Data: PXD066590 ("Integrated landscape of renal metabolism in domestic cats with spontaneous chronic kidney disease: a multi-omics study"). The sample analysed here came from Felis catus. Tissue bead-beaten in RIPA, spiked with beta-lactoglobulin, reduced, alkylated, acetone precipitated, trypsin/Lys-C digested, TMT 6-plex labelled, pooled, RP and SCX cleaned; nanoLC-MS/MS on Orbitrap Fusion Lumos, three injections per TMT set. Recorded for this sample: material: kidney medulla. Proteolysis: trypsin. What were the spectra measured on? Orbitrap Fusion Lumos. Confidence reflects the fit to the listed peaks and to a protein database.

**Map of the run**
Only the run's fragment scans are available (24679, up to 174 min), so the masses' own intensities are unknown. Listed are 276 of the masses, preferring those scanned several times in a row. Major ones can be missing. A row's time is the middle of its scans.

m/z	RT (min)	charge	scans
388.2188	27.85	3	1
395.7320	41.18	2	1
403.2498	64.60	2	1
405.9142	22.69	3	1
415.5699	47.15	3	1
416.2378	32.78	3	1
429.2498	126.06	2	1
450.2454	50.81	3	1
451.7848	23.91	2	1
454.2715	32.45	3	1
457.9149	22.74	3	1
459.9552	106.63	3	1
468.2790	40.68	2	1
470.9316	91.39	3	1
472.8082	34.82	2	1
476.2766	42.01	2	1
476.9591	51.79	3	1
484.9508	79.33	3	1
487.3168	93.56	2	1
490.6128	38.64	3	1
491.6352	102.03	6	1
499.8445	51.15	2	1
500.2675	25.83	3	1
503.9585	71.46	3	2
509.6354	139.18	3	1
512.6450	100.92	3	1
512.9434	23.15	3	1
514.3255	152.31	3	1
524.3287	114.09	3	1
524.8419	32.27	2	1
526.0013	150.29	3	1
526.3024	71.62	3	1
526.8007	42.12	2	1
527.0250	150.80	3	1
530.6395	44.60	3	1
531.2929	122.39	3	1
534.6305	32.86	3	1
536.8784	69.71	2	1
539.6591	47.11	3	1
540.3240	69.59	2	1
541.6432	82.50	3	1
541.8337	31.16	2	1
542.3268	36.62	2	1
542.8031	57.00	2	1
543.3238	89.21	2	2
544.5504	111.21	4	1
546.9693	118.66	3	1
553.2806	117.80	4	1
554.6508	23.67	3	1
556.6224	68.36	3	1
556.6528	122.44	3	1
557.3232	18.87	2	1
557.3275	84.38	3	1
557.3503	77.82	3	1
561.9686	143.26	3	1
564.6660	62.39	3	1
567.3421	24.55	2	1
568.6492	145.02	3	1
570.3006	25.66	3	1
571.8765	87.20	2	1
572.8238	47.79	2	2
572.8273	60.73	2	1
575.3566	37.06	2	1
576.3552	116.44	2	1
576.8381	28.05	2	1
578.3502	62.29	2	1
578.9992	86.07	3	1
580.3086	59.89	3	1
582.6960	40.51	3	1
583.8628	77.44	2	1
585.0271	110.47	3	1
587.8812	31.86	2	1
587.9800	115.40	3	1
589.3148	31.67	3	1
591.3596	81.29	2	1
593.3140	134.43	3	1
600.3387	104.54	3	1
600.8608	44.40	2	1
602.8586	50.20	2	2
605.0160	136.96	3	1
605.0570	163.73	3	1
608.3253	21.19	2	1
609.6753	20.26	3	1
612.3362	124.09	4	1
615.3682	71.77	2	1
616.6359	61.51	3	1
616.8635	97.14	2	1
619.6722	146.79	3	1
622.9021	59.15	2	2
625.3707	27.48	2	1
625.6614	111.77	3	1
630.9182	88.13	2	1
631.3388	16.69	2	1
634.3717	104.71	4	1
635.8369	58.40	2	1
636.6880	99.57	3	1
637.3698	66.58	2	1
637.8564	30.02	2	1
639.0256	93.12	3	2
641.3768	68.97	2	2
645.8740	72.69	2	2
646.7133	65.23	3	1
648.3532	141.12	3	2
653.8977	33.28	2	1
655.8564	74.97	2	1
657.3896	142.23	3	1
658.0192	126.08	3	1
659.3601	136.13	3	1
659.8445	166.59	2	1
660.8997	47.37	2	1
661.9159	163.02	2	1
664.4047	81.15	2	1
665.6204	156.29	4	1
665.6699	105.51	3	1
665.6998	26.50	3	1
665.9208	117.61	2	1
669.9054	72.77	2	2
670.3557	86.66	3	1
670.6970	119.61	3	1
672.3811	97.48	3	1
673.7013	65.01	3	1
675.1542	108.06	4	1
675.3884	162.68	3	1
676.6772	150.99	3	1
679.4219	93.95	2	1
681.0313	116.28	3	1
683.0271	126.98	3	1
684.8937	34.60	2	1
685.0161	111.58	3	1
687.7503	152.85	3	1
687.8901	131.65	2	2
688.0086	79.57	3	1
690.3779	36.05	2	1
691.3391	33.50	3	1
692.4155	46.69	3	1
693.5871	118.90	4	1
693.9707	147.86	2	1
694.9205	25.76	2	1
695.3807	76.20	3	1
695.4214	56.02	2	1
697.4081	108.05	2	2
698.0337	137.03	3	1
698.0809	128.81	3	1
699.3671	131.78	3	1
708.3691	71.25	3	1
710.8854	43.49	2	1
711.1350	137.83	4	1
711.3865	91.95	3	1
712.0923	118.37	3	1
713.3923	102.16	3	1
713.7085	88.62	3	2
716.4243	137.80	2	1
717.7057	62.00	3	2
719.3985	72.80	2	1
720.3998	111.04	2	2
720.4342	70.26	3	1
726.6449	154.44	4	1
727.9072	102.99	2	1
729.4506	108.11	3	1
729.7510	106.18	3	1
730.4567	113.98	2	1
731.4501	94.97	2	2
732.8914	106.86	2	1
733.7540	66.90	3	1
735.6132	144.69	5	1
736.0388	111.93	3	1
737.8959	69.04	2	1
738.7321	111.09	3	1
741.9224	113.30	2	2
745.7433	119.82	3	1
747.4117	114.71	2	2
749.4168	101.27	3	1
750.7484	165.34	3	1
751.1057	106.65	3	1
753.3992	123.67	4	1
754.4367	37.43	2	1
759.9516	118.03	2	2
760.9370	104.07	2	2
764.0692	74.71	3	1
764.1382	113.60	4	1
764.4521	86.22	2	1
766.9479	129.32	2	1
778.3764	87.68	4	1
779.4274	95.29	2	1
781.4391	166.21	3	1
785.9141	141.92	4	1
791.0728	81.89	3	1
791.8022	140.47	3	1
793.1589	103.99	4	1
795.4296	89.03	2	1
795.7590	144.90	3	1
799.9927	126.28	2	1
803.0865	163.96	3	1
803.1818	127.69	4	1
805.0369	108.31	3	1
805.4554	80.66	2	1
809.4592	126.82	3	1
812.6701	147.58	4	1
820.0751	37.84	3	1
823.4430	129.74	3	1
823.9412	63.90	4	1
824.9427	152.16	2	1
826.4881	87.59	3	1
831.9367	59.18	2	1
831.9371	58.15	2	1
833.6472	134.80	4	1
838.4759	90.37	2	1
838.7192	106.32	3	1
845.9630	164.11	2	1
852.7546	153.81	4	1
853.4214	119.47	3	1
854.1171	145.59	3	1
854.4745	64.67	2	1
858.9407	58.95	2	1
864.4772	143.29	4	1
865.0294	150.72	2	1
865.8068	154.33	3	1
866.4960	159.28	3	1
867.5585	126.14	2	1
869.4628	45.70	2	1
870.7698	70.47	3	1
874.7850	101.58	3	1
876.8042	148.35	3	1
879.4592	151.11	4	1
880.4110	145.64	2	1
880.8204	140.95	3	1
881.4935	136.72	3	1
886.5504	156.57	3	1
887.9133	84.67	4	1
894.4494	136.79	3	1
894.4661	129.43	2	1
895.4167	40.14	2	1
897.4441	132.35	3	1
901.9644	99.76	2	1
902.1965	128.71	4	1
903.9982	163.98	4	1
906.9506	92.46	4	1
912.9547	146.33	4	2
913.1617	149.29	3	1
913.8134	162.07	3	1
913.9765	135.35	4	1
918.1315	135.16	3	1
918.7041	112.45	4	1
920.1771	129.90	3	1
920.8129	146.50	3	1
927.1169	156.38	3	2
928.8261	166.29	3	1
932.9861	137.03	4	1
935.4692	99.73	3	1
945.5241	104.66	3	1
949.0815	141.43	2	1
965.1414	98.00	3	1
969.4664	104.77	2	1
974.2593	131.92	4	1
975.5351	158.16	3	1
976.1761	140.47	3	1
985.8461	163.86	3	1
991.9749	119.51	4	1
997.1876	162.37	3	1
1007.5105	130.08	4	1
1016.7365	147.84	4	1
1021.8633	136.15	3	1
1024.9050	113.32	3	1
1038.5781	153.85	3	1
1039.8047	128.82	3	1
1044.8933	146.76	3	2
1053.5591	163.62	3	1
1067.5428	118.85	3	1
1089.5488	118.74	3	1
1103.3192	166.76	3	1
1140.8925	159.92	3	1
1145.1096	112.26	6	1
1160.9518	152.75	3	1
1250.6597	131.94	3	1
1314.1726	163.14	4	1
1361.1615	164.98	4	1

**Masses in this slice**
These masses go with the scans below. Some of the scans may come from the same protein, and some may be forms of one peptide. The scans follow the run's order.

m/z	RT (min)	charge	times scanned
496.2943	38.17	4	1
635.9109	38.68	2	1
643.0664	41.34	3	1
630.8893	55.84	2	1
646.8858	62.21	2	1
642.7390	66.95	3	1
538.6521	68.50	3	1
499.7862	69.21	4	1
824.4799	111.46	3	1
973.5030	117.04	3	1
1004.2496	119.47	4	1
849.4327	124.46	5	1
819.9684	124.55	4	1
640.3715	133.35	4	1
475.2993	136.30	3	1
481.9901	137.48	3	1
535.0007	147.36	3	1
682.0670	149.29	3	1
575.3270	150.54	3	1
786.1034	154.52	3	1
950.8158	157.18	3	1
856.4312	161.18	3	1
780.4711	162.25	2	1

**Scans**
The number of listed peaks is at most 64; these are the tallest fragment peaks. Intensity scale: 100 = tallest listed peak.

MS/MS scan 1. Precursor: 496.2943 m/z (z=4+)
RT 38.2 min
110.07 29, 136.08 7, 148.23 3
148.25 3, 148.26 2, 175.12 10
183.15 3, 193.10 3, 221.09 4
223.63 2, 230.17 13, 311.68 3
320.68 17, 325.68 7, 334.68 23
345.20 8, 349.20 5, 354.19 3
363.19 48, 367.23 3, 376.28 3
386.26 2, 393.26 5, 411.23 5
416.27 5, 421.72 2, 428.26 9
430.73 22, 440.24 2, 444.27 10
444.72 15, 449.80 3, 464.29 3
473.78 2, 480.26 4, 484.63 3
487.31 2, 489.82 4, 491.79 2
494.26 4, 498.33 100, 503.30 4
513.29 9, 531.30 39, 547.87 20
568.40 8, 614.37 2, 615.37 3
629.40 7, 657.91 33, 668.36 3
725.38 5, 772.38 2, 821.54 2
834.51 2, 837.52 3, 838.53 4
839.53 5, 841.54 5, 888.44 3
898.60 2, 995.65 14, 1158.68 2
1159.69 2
Ion assignments: {"110.07": "Imm-H", "136.08": "Imm-Y", "175.12": "y(1)", "193.10": "int. GY-CO", "221.09": "int. GY", "230.17": "whole tag", "325.68": "b(4)-H2O++", "334.68": "b(4)++", "345.20": "b(1)", "354.19": "b(5)-H2O++", "363.19": "b(5)++", "393.26": "y(5)++", "411.23": "y(4)-NH3", "416.27": "a(2)", "428.26": "y(4)", "444.27": "b(2)", "444.72": "b(6)++", "449.80": "y(6)++", "484.63": "y(11)+++", "489.82": "y(7)-NH3++", "491.79": "parent-H2O++++", "494.26": "b(7)++", "498.33": "y(7)++", "503.30": "a(3)", "513.29": "b(3)-H2O", "531.30": "b(3)", "547.87": "y(8)++", "568.40": "int. PIK(+229.16)", "629.40": "y(9)++", "657.91": "y(10)++", "668.36": "b(4)", "725.38": "b(5)", "821.54": "int. PIK(+229.16)PGV", "888.44": "b(6)", "898.60": "y(6)", "995.65": "y(7)"}
Likeliest peptide: (+229.16)-DVSHGYVPIK(+229.16)PGVR (confidence 99%)
Source protein: AB hydrolase-1 domain-containing protein (EPHX2, A0ABI7ZL20)

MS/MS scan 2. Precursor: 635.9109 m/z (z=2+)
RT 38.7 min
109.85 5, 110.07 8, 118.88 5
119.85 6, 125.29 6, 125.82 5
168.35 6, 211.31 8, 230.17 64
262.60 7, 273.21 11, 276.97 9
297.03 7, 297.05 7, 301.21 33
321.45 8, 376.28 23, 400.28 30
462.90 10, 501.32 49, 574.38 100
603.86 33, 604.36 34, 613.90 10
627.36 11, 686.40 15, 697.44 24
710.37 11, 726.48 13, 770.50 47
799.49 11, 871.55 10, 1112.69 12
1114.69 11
Ion assignments: {"230.17": "whole tag", "273.21": "a(1)", "301.21": "b(1)", "376.28": "y(1)", "400.28": "b(2)", "501.32": "b(3)", "574.38": "y(3)", "697.44": "b(5)", "770.50": "y(5)", "871.55": "y(6)"}
Likeliest peptide: (+229.16)-AVTPVPTK(+229.16) (confidence 95%)
Source protein: HTH La-type RNA-binding domain-containing protein (LARP1, A0ABI7X0W8)

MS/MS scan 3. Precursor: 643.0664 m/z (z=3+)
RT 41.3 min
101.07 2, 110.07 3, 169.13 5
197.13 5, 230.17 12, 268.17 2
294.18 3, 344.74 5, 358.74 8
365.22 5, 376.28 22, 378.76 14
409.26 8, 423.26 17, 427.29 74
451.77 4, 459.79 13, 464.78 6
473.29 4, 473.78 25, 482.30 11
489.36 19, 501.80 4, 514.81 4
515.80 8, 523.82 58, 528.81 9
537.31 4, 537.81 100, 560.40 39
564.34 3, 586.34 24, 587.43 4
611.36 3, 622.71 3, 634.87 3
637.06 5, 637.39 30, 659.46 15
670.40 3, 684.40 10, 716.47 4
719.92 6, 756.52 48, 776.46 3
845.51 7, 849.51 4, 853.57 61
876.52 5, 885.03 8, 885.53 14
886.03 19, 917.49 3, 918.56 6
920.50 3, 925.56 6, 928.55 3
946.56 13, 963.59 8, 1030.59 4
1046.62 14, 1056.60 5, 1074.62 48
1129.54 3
Ion assignments: {"101.07": "Imm-Q", "169.13": "int. PV-CO", "197.13": "int. PV", "230.17": "whole tag", "268.17": "int. PVA", "294.18": "int. PPV", "358.74": "b(2)++", "365.22": "int. PPVA", "376.28": "y(1)", "378.76": "y(5)++", "423.26": "b(3)++", "427.29": "y(6)++", "464.78": "b(4)-H2O++", "473.78": "b(4)++", "489.36": "y(2)", "528.81": "b(5)-H2O++", "537.81": "b(5)++", "560.40": "y(3)", "586.34": "b(6)++", "587.43": "b(1)", "634.87": "b(7)++", "637.06": "parent-H2O+++", "637.39": "parent-NH3+++", "659.46": "y(4)", "684.40": "b(8)++", "716.47": "b(2)", "719.92": "b(9)++", "756.52": "y(5)", "776.46": "b(10)++", "845.51": "b(3)", "853.57": "y(6)", "918.56": "a(4)", "928.55": "b(4)-H2O", "946.56": "b(4)", "1046.62": "a(5)", "1056.60": "b(5)-H2O", "1074.62": "b(5)"}
Likeliest peptide: (+229.16)-K(+229.16)EETQPPVALK(+229.16) (confidence 99%)
Source protein: Hyaluronan/mRNA-binding protein domain-containing protein (SERBP1, A0ABI7ZC15)

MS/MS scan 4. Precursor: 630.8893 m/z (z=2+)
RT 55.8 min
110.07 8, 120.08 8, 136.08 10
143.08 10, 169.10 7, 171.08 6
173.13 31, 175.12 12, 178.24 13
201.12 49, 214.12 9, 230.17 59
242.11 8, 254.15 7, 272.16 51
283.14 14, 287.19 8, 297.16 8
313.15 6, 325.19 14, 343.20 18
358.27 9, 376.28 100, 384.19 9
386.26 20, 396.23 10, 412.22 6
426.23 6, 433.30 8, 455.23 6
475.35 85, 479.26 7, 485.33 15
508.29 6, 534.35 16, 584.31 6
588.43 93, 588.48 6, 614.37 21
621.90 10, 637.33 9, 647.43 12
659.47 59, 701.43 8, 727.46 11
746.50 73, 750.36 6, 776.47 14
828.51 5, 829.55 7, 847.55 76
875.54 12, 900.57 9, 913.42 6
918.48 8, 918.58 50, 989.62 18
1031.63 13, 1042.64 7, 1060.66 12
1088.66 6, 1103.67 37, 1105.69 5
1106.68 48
Ion assignments: {"143.08": "int. AA", "173.13": "a(2)", "201.12": "b(2)", "214.12": "int. AAA", "230.17": "whole tag", "254.15": "b(3)-H2O", "272.16": "b(3)", "325.19": "b(4)-H2O", "343.20": "b(4)", "358.27": "y(1)-H2O", "376.28": "y(1)", "396.23": "b(5)-H2O", "475.35": "y(2)", "584.31": "b(7)-H2O", "588.43": "y(3)", "659.47": "y(4)", "746.50": "y(5)", "847.55": "y(6)", "900.57": "y(7)-H2O", "918.58": "y(7)", "989.62": "y(8)", "1042.64": "y(9)-H2O", "1060.66": "y(9)"}
Likeliest peptide: SIAAATSALVK(+229.16) (confidence 99%)
Source protein: Talin 1 (TLN1, A0ABI7X3T2)

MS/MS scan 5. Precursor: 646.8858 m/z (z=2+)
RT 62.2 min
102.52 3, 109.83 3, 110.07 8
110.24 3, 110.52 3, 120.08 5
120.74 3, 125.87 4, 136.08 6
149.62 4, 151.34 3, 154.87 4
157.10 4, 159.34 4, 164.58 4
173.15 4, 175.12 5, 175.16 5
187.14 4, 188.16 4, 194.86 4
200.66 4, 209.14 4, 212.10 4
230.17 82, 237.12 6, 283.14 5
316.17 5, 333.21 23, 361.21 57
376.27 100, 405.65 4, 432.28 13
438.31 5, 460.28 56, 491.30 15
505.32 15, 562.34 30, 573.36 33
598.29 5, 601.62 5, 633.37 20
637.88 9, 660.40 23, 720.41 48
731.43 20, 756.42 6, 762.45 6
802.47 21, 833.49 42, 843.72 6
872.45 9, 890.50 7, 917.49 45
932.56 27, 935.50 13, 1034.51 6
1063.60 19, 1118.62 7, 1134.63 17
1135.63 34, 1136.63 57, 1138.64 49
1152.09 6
Ion assignments: {"230.17": "whole tag", "333.21": "a(1)", "361.21": "b(1)", "376.27": "y(1)", "432.28": "a(2)", "460.28": "b(2)", "491.30": "y(2)", "562.34": "y(3)", "573.36": "b(3)", "633.37": "y(4)", "637.88": "parent-H2O++", "660.40": "b(4)", "720.41": "y(5)", "731.43": "b(5)", "802.47": "b(6)", "833.49": "y(6)", "917.49": "b(7)", "932.56": "y(7)"}
Likeliest peptide: (+229.16)-MVLSAADK(+229.16) (confidence 99%)
Source protein: Hemoglobin subunit alpha (HBQ1, A0ABI7WJI4) (or a close relative)

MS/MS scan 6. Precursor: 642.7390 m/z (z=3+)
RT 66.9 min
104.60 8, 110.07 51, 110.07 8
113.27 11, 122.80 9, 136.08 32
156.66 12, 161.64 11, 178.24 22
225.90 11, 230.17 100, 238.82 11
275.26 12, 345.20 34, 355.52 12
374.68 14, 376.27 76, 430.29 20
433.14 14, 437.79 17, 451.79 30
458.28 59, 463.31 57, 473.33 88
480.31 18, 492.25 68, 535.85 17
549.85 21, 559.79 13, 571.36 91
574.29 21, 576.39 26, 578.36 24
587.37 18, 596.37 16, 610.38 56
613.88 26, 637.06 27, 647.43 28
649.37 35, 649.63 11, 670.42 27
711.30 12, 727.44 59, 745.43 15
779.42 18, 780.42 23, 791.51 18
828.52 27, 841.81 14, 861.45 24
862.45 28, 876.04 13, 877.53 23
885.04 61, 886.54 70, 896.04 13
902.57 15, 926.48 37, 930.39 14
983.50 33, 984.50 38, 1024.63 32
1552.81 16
Ion assignments: {"230.17": "whole tag", "345.20": "b(1)", "376.27": "y(1)", "430.29": "a(2)", "451.79": "b(4)++", "458.28": "b(2)", "473.33": "y(2)", "549.85": "b(6)++", "578.36": "b(7)++", "587.37": "y(3)", "613.88": "b(8)++", "637.06": "parent-NH3+++", "670.42": "b(9)++", "727.44": "b(10)++", "791.51": "y(11)++", "828.52": "y(6)", "902.57": "b(4)", "1024.63": "y(8)"}
Likeliest peptide: (+229.16)-DLSK(+229.16)PVGALNPK(+229.16) (confidence 99%)
Source protein: LPS responsive beige-like anchor protein (LRBA, A0ABI7YHW0)

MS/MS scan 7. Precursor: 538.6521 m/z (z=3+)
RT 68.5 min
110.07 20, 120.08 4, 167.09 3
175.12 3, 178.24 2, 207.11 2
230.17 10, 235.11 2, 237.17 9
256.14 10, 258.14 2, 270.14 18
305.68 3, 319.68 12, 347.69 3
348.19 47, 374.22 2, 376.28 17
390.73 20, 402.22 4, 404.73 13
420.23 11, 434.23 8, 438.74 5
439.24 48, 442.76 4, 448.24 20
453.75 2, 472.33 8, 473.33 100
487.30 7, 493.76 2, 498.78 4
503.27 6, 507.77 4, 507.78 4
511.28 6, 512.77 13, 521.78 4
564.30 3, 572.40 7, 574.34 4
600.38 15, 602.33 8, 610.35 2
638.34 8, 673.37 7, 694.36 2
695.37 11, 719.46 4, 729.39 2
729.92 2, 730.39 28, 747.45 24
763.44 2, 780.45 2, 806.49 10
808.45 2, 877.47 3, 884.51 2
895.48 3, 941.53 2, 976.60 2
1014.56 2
Ion assignments: none made
Likeliest peptide: unknown
Some peaks fit a peptide that may have been co-isolated: (+229.16)-DTGVAGHFLLQAR [z=3] - y(1) 175.12, y(3) 374.22, y(4) 487.30, b(3) 503.27, y(5) 600.38, b(4) 602.33, b(5) 673.37, b(6) 730.39, y(6) 747.45, y(7) 884.51, y(8) 941.53

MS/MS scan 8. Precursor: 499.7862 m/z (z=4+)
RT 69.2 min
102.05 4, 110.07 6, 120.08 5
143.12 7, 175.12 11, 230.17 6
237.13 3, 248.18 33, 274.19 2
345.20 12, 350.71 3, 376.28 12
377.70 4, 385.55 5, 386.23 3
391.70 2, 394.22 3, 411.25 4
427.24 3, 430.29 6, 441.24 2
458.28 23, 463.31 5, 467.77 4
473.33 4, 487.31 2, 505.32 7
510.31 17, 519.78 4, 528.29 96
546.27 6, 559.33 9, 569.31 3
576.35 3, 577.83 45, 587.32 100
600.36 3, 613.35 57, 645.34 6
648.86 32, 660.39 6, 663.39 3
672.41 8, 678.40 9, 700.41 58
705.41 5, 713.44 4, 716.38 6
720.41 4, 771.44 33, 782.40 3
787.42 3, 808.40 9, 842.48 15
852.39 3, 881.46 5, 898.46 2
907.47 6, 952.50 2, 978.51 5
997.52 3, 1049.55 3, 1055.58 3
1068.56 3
Ion assignments: none made
Likeliest peptide: no peptide assigned

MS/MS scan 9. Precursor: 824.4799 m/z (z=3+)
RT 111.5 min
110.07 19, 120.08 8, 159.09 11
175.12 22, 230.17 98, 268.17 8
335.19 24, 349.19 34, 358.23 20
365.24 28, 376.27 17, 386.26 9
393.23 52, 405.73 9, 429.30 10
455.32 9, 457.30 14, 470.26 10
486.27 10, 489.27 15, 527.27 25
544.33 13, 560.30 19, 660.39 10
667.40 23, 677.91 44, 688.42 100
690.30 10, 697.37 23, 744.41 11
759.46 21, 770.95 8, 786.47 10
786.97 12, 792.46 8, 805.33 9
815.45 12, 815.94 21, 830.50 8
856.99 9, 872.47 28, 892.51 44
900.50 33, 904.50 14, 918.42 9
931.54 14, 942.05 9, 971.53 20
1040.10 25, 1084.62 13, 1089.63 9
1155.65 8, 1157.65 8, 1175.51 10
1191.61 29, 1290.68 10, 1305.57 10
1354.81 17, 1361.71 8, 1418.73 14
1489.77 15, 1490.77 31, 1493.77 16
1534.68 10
Ion assignments: {"159.09": "Imm-W", "230.17": "whole tag", "268.17": "int. PVA", "365.24": "a(1)", "376.27": "y(1)", "393.23": "b(1)", "660.39": "b(4)", "667.40": "int. PK(+229.16)PD", "677.91": "y(8)++", "688.42": "y(4)", "759.46": "b(5)", "770.95": "y(9)++", "786.47": "b(10)++", "786.97": "b(10)++ isotope", "830.50": "b(6)", "856.99": "y(11)++", "892.51": "b(12)++", "900.50": "y(6)", "931.54": "b(7)", "942.05": "y(13)++", "1040.10": "y(15)++", "1354.81": "y(8)"}
Likeliest peptide: (+229.16)-YPVAVATWPK(+229.16)PDPSQK(+229.16) (confidence 99%)
Source protein: Secreted phosphoprotein 1 (SPP1, A0ABI7YLQ3)

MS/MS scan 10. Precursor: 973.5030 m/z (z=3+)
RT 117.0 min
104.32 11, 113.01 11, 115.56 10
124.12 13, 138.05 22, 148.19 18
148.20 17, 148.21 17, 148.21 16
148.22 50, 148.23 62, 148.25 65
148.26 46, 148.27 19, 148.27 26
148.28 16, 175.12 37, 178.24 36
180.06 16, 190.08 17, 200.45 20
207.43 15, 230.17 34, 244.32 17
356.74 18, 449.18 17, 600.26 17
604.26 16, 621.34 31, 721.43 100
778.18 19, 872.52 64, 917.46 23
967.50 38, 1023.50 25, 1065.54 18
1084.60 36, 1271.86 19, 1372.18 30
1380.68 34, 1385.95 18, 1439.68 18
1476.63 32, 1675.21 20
Ion assignments: {"175.12": "y(1)", "230.17": "whole tag", "721.43": "y(11)++", "872.52": "y(8)", "917.46": "b(12)++", "967.50": "parent-NH3+++", "1023.50": "b(14)++", "1084.60": "y(10)", "1372.18": "b(21)++", "1476.63": "b(11)"}
Likeliest peptide: (+229.16)-GEC(+57.02)IINSENDDK(+229.16)PDLSSLPLSR as its M+1 isotope (confidence 35%)
Source protein: Albumin domain-containing protein (LOC101095098, A0ABI7XF01), if the peptide is right

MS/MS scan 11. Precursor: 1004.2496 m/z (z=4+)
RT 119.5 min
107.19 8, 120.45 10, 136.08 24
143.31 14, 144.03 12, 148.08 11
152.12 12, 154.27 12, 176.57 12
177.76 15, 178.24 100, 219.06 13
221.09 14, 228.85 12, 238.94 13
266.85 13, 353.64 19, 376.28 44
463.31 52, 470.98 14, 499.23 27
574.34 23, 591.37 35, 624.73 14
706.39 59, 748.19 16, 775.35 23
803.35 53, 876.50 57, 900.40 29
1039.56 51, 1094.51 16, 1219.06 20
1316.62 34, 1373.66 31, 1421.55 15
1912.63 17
Ion assignments: {"136.08": "Imm-Y", "221.09": "b(2)", "376.28": "y(1)", "463.31": "y(2)", "499.23": "b(9)++", "574.34": "y(3)-NH3", "591.37": "y(3)", "706.39": "y(4)", "775.35": "a(7)", "803.35": "b(7)", "876.50": "y(6)", "900.40": "b(8)", "1039.56": "y(7)", "1094.51": "b(10)", "1316.62": "b(25)++"}
Likeliest peptide: YGPQYGHPPPPPPPPEYGPHADSPVLMVYGLDQSK(+229.16) (confidence 90%)
Source protein: RRM domain-containing protein (HNRNPL, A0ABI8AAQ4)

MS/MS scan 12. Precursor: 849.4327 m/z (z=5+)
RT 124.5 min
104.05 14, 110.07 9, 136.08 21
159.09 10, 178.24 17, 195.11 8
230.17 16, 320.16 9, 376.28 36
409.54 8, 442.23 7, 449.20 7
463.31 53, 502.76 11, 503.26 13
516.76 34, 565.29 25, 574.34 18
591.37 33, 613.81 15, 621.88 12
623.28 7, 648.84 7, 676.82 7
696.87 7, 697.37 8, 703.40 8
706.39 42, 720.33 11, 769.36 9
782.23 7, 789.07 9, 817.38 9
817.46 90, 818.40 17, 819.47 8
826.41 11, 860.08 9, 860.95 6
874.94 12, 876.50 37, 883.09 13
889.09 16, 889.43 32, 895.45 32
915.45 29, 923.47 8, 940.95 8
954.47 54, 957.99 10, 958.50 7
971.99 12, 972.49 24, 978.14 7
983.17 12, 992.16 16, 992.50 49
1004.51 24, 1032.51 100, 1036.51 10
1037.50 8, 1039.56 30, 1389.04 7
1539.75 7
Relative to scan 11, this peptide measures about 229.16 Da heavier. Recurring here: scan 11's y(1), y(2), y(3), y(4), y(6) and y(7). Moved by the same mass, divided by the ion's charge: that scan's b(7) to 1032.51, b(9)++ to 613.81.
Ion assignments: {"104.05": "Imm-M", "110.07": "Imm-H", "136.08": "Imm-Y", "195.11": "int. PP", "230.17": "whole tag", "320.16": "int. VYG", "376.28": "y(1)", "449.20": "int. YGLD", "463.31": "y(2)", "516.76": "b(7)++", "565.29": "b(8)++", "574.34": "y(3)-NH3", "591.37": "y(3)", "613.81": "b(9)++", "706.39": "y(4)", "819.47": "y(5)", "860.08": "b(22)+++", "876.50": "y(6)", "889.09": "b(23)+++", "889.43": "b(23)+++ isotope", "895.45": "b(6)", "954.47": "b(25)+++", "992.16": "b(26)+++", "992.50": "b(26)+++ isotope", "1004.51": "a(7)", "1032.51": "b(7)", "1039.56": "y(7)"}
Likeliest peptide: (+229.16)-YGPQYGHPPPPPPPPEYGPHADSPVLMVYGLDQSK(+229.16) (confidence 90%)
Source protein: RRM domain-containing protein (HNRNPL, A0ABI8AAQ4)

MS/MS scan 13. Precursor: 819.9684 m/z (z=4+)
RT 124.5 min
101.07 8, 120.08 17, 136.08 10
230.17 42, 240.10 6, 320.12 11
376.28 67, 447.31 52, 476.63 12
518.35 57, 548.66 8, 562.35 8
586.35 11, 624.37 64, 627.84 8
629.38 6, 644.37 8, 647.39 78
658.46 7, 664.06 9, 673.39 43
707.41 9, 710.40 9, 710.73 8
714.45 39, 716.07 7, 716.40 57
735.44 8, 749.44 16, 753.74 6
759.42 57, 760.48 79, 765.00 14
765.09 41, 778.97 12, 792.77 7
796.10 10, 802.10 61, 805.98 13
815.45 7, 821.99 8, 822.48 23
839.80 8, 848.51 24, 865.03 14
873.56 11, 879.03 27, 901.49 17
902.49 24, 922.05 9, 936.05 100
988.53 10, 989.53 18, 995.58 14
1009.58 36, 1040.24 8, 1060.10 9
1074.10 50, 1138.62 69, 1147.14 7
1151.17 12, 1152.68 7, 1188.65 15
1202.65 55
Ion assignments: {"101.07": "Imm-Q", "120.08": "Imm-F", "230.17": "whole tag", "376.28": "y(1)", "447.31": "y(2)", "476.63": "b(7)+++", "518.35": "y(3)", "548.66": "b(9)+++", "586.35": "b(10)+++", "624.37": "b(11)+++", "629.38": "y(4)-H2O", "647.39": "y(4)", "658.46": "b(2)", "673.39": "b(12)+++", "714.45": "b(7)++", "716.40": "b(13)+++", "759.42": "b(14)+++", "760.48": "y(5)", "778.97": "b(8)++", "802.10": "b(15)+++", "822.48": "b(9)++", "839.80": "b(16)+++", "873.56": "y(6)", "879.03": "b(10)++", "936.05": "b(11)++", "1009.58": "b(12)++", "1074.10": "b(13)++", "1138.62": "b(14)++", "1202.65": "b(15)++"}
Likeliest peptide: (+229.16)-AK(+229.16)PK(+229.16)EADESLNFEEQILEAAK(+229.16) (confidence 99%)
Source protein: Talin 1 (TLN1, A0ABI7X3T2)

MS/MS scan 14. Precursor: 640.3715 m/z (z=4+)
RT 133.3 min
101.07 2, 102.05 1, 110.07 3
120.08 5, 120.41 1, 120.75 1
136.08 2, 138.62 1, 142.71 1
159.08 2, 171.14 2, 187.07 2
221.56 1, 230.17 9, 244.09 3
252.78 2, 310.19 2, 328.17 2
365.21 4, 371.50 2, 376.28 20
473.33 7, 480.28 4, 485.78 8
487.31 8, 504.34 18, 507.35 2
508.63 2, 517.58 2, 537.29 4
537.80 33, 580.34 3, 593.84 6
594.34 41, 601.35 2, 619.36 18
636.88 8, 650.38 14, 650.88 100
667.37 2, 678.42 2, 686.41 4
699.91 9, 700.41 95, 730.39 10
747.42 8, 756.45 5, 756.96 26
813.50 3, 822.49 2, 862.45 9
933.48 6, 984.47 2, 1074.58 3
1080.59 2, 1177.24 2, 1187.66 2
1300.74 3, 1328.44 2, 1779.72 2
Ion assignments: {"101.07": "Imm-Q", "102.05": "Imm-E", "159.08": "int. AD-CO", "187.07": "int. AD", "230.17": "whole tag", "244.09": "int. QD", "310.19": "y(3)++", "365.21": "y(4)-H2O++", "376.28": "y(1)", "480.28": "b(4)++", "487.31": "y(2)-NH3", "504.34": "y(2)", "537.80": "b(5)++", "594.34": "b(6)++", "601.35": "y(3)-H2O", "619.36": "y(3)", "650.88": "b(7)++", "700.41": "b(8)++", "730.39": "y(4)-NH3", "747.42": "y(4)", "756.96": "b(9)++", "813.50": "b(10)++", "862.45": "y(5)", "933.48": "y(6)", "1074.58": "b(5)", "1300.74": "b(7)"}
Likeliest peptide: (+229.16)-K(+229.16)EQDDLLVLLADQDQK(+229.16) (confidence 99%)
Source protein: General vesicular transport factor p115 (USO1, A0ABI7X9N0)

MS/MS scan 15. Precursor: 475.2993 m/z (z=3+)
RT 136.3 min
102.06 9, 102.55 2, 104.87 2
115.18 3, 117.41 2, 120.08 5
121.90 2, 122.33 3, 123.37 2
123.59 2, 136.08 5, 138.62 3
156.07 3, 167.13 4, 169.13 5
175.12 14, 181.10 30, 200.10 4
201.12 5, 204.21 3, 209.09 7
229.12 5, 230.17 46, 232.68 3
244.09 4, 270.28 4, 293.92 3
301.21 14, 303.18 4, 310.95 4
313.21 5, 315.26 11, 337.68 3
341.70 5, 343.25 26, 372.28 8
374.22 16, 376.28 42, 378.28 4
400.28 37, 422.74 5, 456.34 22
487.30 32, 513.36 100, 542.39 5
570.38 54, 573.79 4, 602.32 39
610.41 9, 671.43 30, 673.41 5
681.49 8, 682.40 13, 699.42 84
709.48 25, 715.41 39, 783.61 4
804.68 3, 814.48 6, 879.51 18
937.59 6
Ion assignments: {"175.12": "y(1)", "200.10": "int. AQ", "201.12": "int. LD-CO", "229.12": "int. LD", "230.17": "whole tag", "301.21": "b(1)", "303.18": "y(2)", "372.28": "a(2)", "374.22": "y(3)", "400.28": "b(2)", "487.30": "y(4)", "513.36": "b(3)", "602.32": "y(5)", "610.41": "b(4)", "681.49": "a(5)", "709.48": "b(5)", "715.41": "y(6)", "814.48": "y(7)", "937.59": "b(7)"}
Likeliest peptide: (+229.16)-AVLPVLDLAQR (confidence 99%)
Source protein: NADH dehydrogenase [ubiquinone] flavoprotein 2, mitochondrial (NDUFV2, A0ABI7WAG3)

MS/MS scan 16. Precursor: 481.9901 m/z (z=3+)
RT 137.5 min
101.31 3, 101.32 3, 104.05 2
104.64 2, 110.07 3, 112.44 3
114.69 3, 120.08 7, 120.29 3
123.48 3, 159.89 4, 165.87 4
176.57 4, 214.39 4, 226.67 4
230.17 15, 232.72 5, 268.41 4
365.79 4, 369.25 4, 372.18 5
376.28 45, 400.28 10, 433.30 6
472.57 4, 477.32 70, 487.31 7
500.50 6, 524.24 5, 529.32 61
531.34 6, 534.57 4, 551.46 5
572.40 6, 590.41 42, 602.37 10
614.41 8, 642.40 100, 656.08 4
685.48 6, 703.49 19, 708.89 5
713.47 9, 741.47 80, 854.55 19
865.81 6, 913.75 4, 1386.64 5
Ion assignments: {"230.17": "whole tag", "376.28": "y(1)", "400.28": "b(2)", "477.32": "y(2)", "529.32": "b(3)", "572.40": "y(3)-H2O", "590.41": "y(3)", "614.41": "a(4)", "642.40": "b(4)", "685.48": "y(4)-H2O", "703.49": "y(4)", "713.47": "a(5)", "741.47": "b(5)", "854.55": "b(6)"}
Likeliest peptide: (+229.16)-AVELVLLTK(+229.16) (confidence 99%)
Source protein: Albumin domain-containing protein (LOC101095098, A0ABI7XF01)

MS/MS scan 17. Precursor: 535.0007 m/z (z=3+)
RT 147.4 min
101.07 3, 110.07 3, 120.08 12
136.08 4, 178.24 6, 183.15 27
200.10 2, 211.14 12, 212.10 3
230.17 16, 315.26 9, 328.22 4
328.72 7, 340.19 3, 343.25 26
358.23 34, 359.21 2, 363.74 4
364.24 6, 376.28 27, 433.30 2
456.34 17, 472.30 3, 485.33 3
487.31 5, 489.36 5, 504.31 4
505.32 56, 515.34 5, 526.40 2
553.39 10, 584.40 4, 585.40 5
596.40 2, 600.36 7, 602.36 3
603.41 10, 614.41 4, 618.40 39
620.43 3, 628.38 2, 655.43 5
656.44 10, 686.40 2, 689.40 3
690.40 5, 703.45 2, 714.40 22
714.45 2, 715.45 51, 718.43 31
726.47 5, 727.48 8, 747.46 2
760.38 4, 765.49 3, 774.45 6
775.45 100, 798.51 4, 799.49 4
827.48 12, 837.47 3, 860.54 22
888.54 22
Ion assignments: {"120.08": "Imm-F", "183.15": "int. IP-CO", "211.14": "int. IP", "230.17": "whole tag", "315.26": "a(1)", "340.19": "int. PLE", "343.25": "b(1)", "358.23": "y(4)++", "376.28": "y(1)", "456.34": "b(2)", "487.31": "y(2)-H2O", "505.32": "y(2)", "585.40": "b(3)-H2O", "603.41": "b(3)", "618.40": "y(3)", "715.45": "y(4)", "718.43": "b(4)", "747.46": "a(5)", "775.45": "b(5)", "860.54": "a(6)", "888.54": "b(6)"}
Likeliest peptide: (+229.16)-ILFDGIPLEK(+229.16) (confidence 99%)
Source protein: Methylmalonyl-CoA mutase, mitochondrial (MMUT, A0ABI7YG47)

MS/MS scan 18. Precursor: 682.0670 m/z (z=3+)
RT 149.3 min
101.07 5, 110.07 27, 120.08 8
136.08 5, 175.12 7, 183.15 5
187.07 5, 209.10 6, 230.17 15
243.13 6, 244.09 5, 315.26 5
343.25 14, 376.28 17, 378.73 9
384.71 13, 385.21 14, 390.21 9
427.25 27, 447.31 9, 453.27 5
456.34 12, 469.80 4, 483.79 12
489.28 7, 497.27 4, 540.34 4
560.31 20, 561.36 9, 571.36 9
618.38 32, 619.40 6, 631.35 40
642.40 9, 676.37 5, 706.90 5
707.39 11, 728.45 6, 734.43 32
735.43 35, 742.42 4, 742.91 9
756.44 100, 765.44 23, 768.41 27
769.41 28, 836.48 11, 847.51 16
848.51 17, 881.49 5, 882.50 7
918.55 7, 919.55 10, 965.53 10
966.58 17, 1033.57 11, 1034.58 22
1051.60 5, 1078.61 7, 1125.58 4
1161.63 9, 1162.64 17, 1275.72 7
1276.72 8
Ion assignments: {"120.08": "Imm-F", "230.17": "whole tag", "315.26": "a(1)", "343.25": "b(1)", "376.28": "y(1)", "427.25": "int. LLEA", "447.31": "y(2)", "453.27": "int. PLLE", "561.36": "y(3)", "571.36": "b(3)", "618.38": "y(4)", "642.40": "b(4)", "728.45": "a(5)", "756.44": "b(5)", "765.44": "y(5)", "836.48": "y(6)", "965.53": "y(7)", "966.58": "b(7)", "1078.61": "y(8)"}
Likeliest peptide: (+229.16)-IVEANPLLEAFGNAK(+229.16) (confidence 99%)
Source protein: Unconventional myosin-VI (MYO6, A0ABI7XDY8)
Further peaks fit a co-eluting peptide: (+229.16)-LLYDLADQLHAAVGASR [z=3] - y(1) 175.12, y(4) 390.21, b(2) 456.34, y(5) 489.28, y(6) 560.31, y(7) 631.35, b(4) 734.43, y(8) 768.41, b(5) 847.51, y(9) 881.49, b(6) 918.55, b(7) 1033.57, b(8) 1161.63

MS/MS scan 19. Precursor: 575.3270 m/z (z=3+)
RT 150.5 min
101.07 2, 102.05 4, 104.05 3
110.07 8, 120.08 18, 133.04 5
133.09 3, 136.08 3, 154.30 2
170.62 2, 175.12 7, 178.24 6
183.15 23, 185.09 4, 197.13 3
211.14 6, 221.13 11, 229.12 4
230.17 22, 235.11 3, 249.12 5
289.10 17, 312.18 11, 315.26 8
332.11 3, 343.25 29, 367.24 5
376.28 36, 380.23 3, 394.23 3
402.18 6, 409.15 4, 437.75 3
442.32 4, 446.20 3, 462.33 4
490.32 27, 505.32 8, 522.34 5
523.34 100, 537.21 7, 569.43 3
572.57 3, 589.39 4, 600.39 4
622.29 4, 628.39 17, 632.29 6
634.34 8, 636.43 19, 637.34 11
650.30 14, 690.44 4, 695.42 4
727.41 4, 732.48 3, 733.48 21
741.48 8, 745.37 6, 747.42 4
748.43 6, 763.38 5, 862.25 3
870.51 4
Ion assignments: none made
Likeliest peptide: unidentified

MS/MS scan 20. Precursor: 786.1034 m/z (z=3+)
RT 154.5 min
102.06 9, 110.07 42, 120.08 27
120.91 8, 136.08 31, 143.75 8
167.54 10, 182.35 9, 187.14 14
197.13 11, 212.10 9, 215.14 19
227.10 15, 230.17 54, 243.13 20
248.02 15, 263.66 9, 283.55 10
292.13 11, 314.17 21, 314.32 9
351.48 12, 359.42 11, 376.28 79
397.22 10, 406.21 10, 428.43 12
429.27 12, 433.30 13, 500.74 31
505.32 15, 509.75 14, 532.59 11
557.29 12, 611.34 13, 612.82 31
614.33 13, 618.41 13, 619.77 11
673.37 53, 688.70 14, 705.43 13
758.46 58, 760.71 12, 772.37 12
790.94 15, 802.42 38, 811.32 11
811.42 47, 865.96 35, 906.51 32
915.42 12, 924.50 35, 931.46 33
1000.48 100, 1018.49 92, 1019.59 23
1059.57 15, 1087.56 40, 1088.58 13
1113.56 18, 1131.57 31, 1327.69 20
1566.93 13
Ion assignments: {"102.06": "Imm-E", "110.07": "Imm-H", "120.08": "Imm-F", "136.08": "Imm-Y", "230.17": "whole tag", "314.17": "int. AEL", "376.28": "y(1)", "505.32": "y(2)", "611.34": "b(3)", "612.82": "b(8)++", "618.41": "y(3)", "811.42": "b(5)", "906.51": "y(6)", "924.50": "b(6)", "1019.59": "y(7)", "1059.57": "a(7)", "1087.56": "b(7)"}
Likeliest peptide: (+229.16)-AFYAELYHIISSNLEK(+229.16) (confidence 99%)
Source protein: Proteasome activator complex subunit 2 (PSME2, A0ABI7ZZT3)

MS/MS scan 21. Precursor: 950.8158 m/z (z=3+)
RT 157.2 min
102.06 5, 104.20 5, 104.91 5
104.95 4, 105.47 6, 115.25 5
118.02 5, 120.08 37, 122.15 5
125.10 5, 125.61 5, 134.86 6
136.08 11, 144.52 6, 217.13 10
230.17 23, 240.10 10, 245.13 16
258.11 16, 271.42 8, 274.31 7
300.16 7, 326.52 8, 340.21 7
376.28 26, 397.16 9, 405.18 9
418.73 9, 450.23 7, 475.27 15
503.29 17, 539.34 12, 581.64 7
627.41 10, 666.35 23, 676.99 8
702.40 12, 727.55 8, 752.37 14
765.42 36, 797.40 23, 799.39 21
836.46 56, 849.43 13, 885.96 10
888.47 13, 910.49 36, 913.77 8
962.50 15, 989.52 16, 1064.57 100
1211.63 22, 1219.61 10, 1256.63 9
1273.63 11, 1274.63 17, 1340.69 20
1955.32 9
Ion assignments: {"102.06": "Imm-E", "120.08": "Imm-F", "136.08": "Imm-Y", "230.17": "whole tag", "376.28": "y(1)", "539.34": "y(2)", "702.40": "y(3)", "797.40": "b(4)", "888.47": "y(5)", "910.49": "b(5)", "989.52": "y(6)", "1219.61": "y(8)", "1273.63": "b(8)", "1274.63": "b(8) isotope"}
Likeliest peptide: (+229.16)-FYQEIFESPFLTETGEYYK(+229.16) as its M+1 isotope (confidence 99%)
Source protein: Cullin family profile domain-containing protein (CUL2, A0ABI7XTT1)

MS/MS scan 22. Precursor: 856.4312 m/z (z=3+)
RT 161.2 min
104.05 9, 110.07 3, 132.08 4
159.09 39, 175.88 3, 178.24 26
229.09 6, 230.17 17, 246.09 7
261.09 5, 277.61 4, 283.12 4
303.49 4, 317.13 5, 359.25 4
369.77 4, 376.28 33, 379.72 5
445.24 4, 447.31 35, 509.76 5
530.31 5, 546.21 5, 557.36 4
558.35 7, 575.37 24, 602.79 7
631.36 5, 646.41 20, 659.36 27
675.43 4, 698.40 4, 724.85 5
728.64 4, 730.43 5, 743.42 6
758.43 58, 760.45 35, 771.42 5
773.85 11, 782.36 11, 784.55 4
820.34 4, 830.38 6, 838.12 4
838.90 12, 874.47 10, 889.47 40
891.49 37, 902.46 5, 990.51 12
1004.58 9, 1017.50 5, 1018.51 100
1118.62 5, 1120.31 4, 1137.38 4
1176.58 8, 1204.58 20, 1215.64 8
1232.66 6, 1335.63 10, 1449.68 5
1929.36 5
Ion assignments: {"104.05": "Imm-M", "159.09": "Imm-W", "229.09": "int. NN", "230.17": "whole tag", "246.09": "int. MN", "261.09": "int. ME", "317.13": "int. MNA", "359.25": "y(1)-NH3", "376.28": "y(1)", "447.31": "y(2)", "530.31": "b(3)", "546.21": "int. WMNN", "557.36": "y(3)-H2O", "558.35": "y(3)-NH3", "575.37": "y(3)", "631.36": "a(4)", "646.41": "y(4)", "659.36": "b(4)", "730.43": "a(5)", "743.42": "y(5)-NH3", "758.43": "b(5)", "760.45": "y(5)", "874.47": "y(6)-NH3", "889.47": "b(6)", "891.49": "y(6)", "990.51": "a(7)", "1004.58": "y(7)", "1018.51": "b(7)", "1118.62": "y(8)", "1204.58": "b(8)", "1215.64": "y(9)-NH3", "1232.66": "y(9)", "1335.63": "b(9)", "1449.68": "b(10)"}
Likeliest peptide: (+229.16)-SVNEVMEWMNNLMNAQAK(+229.16) (confidence 99%)
Source protein: Heat shock protein 105 kDa (HSPA4L, A0ABI7YCK3)

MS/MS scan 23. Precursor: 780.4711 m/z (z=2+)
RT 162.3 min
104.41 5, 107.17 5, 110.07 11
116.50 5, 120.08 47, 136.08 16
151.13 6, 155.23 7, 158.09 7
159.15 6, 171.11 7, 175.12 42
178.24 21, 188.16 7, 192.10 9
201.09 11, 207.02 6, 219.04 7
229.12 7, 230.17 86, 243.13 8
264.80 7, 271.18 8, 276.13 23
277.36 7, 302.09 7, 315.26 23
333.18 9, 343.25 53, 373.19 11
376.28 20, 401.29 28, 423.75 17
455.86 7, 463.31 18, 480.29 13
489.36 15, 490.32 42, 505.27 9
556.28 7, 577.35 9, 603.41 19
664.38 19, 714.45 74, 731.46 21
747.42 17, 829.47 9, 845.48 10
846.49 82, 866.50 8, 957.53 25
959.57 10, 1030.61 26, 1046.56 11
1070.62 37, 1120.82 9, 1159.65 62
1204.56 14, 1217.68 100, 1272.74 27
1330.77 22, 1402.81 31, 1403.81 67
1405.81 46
Ion assignments: {"120.08": "Imm-F", "158.09": "y(1)-NH3", "175.12": "y(1)", "201.09": "int. AE", "229.12": "int. DL", "230.17": "whole tag", "243.13": "int. EL", "271.18": "y(2)-NH3", "315.26": "a(1)", "343.25": "b(1)", "401.29": "y(3)", "490.32": "b(2)", "603.41": "b(3)", "714.45": "y(6)", "731.46": "b(4)", "829.47": "y(7)", "846.49": "b(5)", "957.53": "y(8)", "959.57": "b(6)", "1030.61": "b(7)", "1070.62": "y(9)", "1159.65": "b(8)", "1217.68": "y(10)", "1272.74": "b(9)"}
Likeliest peptide: (+229.16)-LFLQDLAELIR (confidence 99%)
Source protein: Deacetylase sirtuin-type domain-containing protein (SIRT3, A0ABI7W4V8)

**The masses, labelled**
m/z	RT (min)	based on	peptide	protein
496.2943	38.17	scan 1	(+229.16)-DVSHGYVPIK(+229.16)PGVR	EPHX2
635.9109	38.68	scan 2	(+229.16)-AVTPVPTK(+229.16)	LARP1
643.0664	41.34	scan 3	(+229.16)-K(+229.16)EETQPPVALK(+229.16)	SERBP1
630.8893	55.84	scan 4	SIAAATSALVK(+229.16)	TLN1
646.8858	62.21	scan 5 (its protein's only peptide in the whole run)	(+229.16)-MVLSAADK(+229.16)	HBQ1 (or a close relative) (rests on one peptide)
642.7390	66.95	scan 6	(+229.16)-DLSK(+229.16)PVGALNPK(+229.16)	LRBA
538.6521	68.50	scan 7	unassigned	-
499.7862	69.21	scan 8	unassigned	-
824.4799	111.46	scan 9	(+229.16)-YPVAVATWPK(+229.16)PDPSQK(+229.16)	SPP1
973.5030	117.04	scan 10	(+229.16)-GEC(+57.02)IINSENDDK(+229.16)PDLSSLPLSR as its M+1 isotope (only a guess)	Albumin domain-containing protein (A0ABI7XF01), if the peptide is right
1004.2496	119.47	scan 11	YGPQYGHPPPPPPPPEYGPHADSPVLMVYGLDQSK(+229.16)	HNRNPL
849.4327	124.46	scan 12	(+229.16)-YGPQYGHPPPPPPPPEYGPHADSPVLMVYGLDQSK(+229.16)	HNRNPL
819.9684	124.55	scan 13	(+229.16)-AK(+229.16)PK(+229.16)EADESLNFEEQILEAAK(+229.16)	TLN1
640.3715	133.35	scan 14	(+229.16)-K(+229.16)EQDDLLVLLADQDQK(+229.16)	USO1
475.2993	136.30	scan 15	(+229.16)-AVLPVLDLAQR	NDUFV2
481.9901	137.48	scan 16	(+229.16)-AVELVLLTK(+229.16)	Albumin domain-containing protein (A0ABI7XF01)
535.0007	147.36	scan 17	(+229.16)-ILFDGIPLEK(+229.16)	MMUT
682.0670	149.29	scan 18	(+229.16)-IVEANPLLEAFGNAK(+229.16)	MYO6
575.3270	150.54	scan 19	unassigned	-
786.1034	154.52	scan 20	(+229.16)-AFYAELYHIISSNLEK(+229.16)	PSME2
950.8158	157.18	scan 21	(+229.16)-FYQEIFESPFLTETGEYYK(+229.16) as its M+1 isotope	CUL2
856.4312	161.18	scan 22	(+229.16)-SVNEVMEWMNNLMNAQAK(+229.16)	HSPA4L
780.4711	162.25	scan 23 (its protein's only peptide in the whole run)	(+229.16)-LFLQDLAELIR	SIRT3 (rests on one peptide)

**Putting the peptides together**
- Scans 4 and 13: 2 peptides of Talin 1 (TLN1, A0ABI7X3T2). These scans cover residues 2330-2361 of its 2541 residues.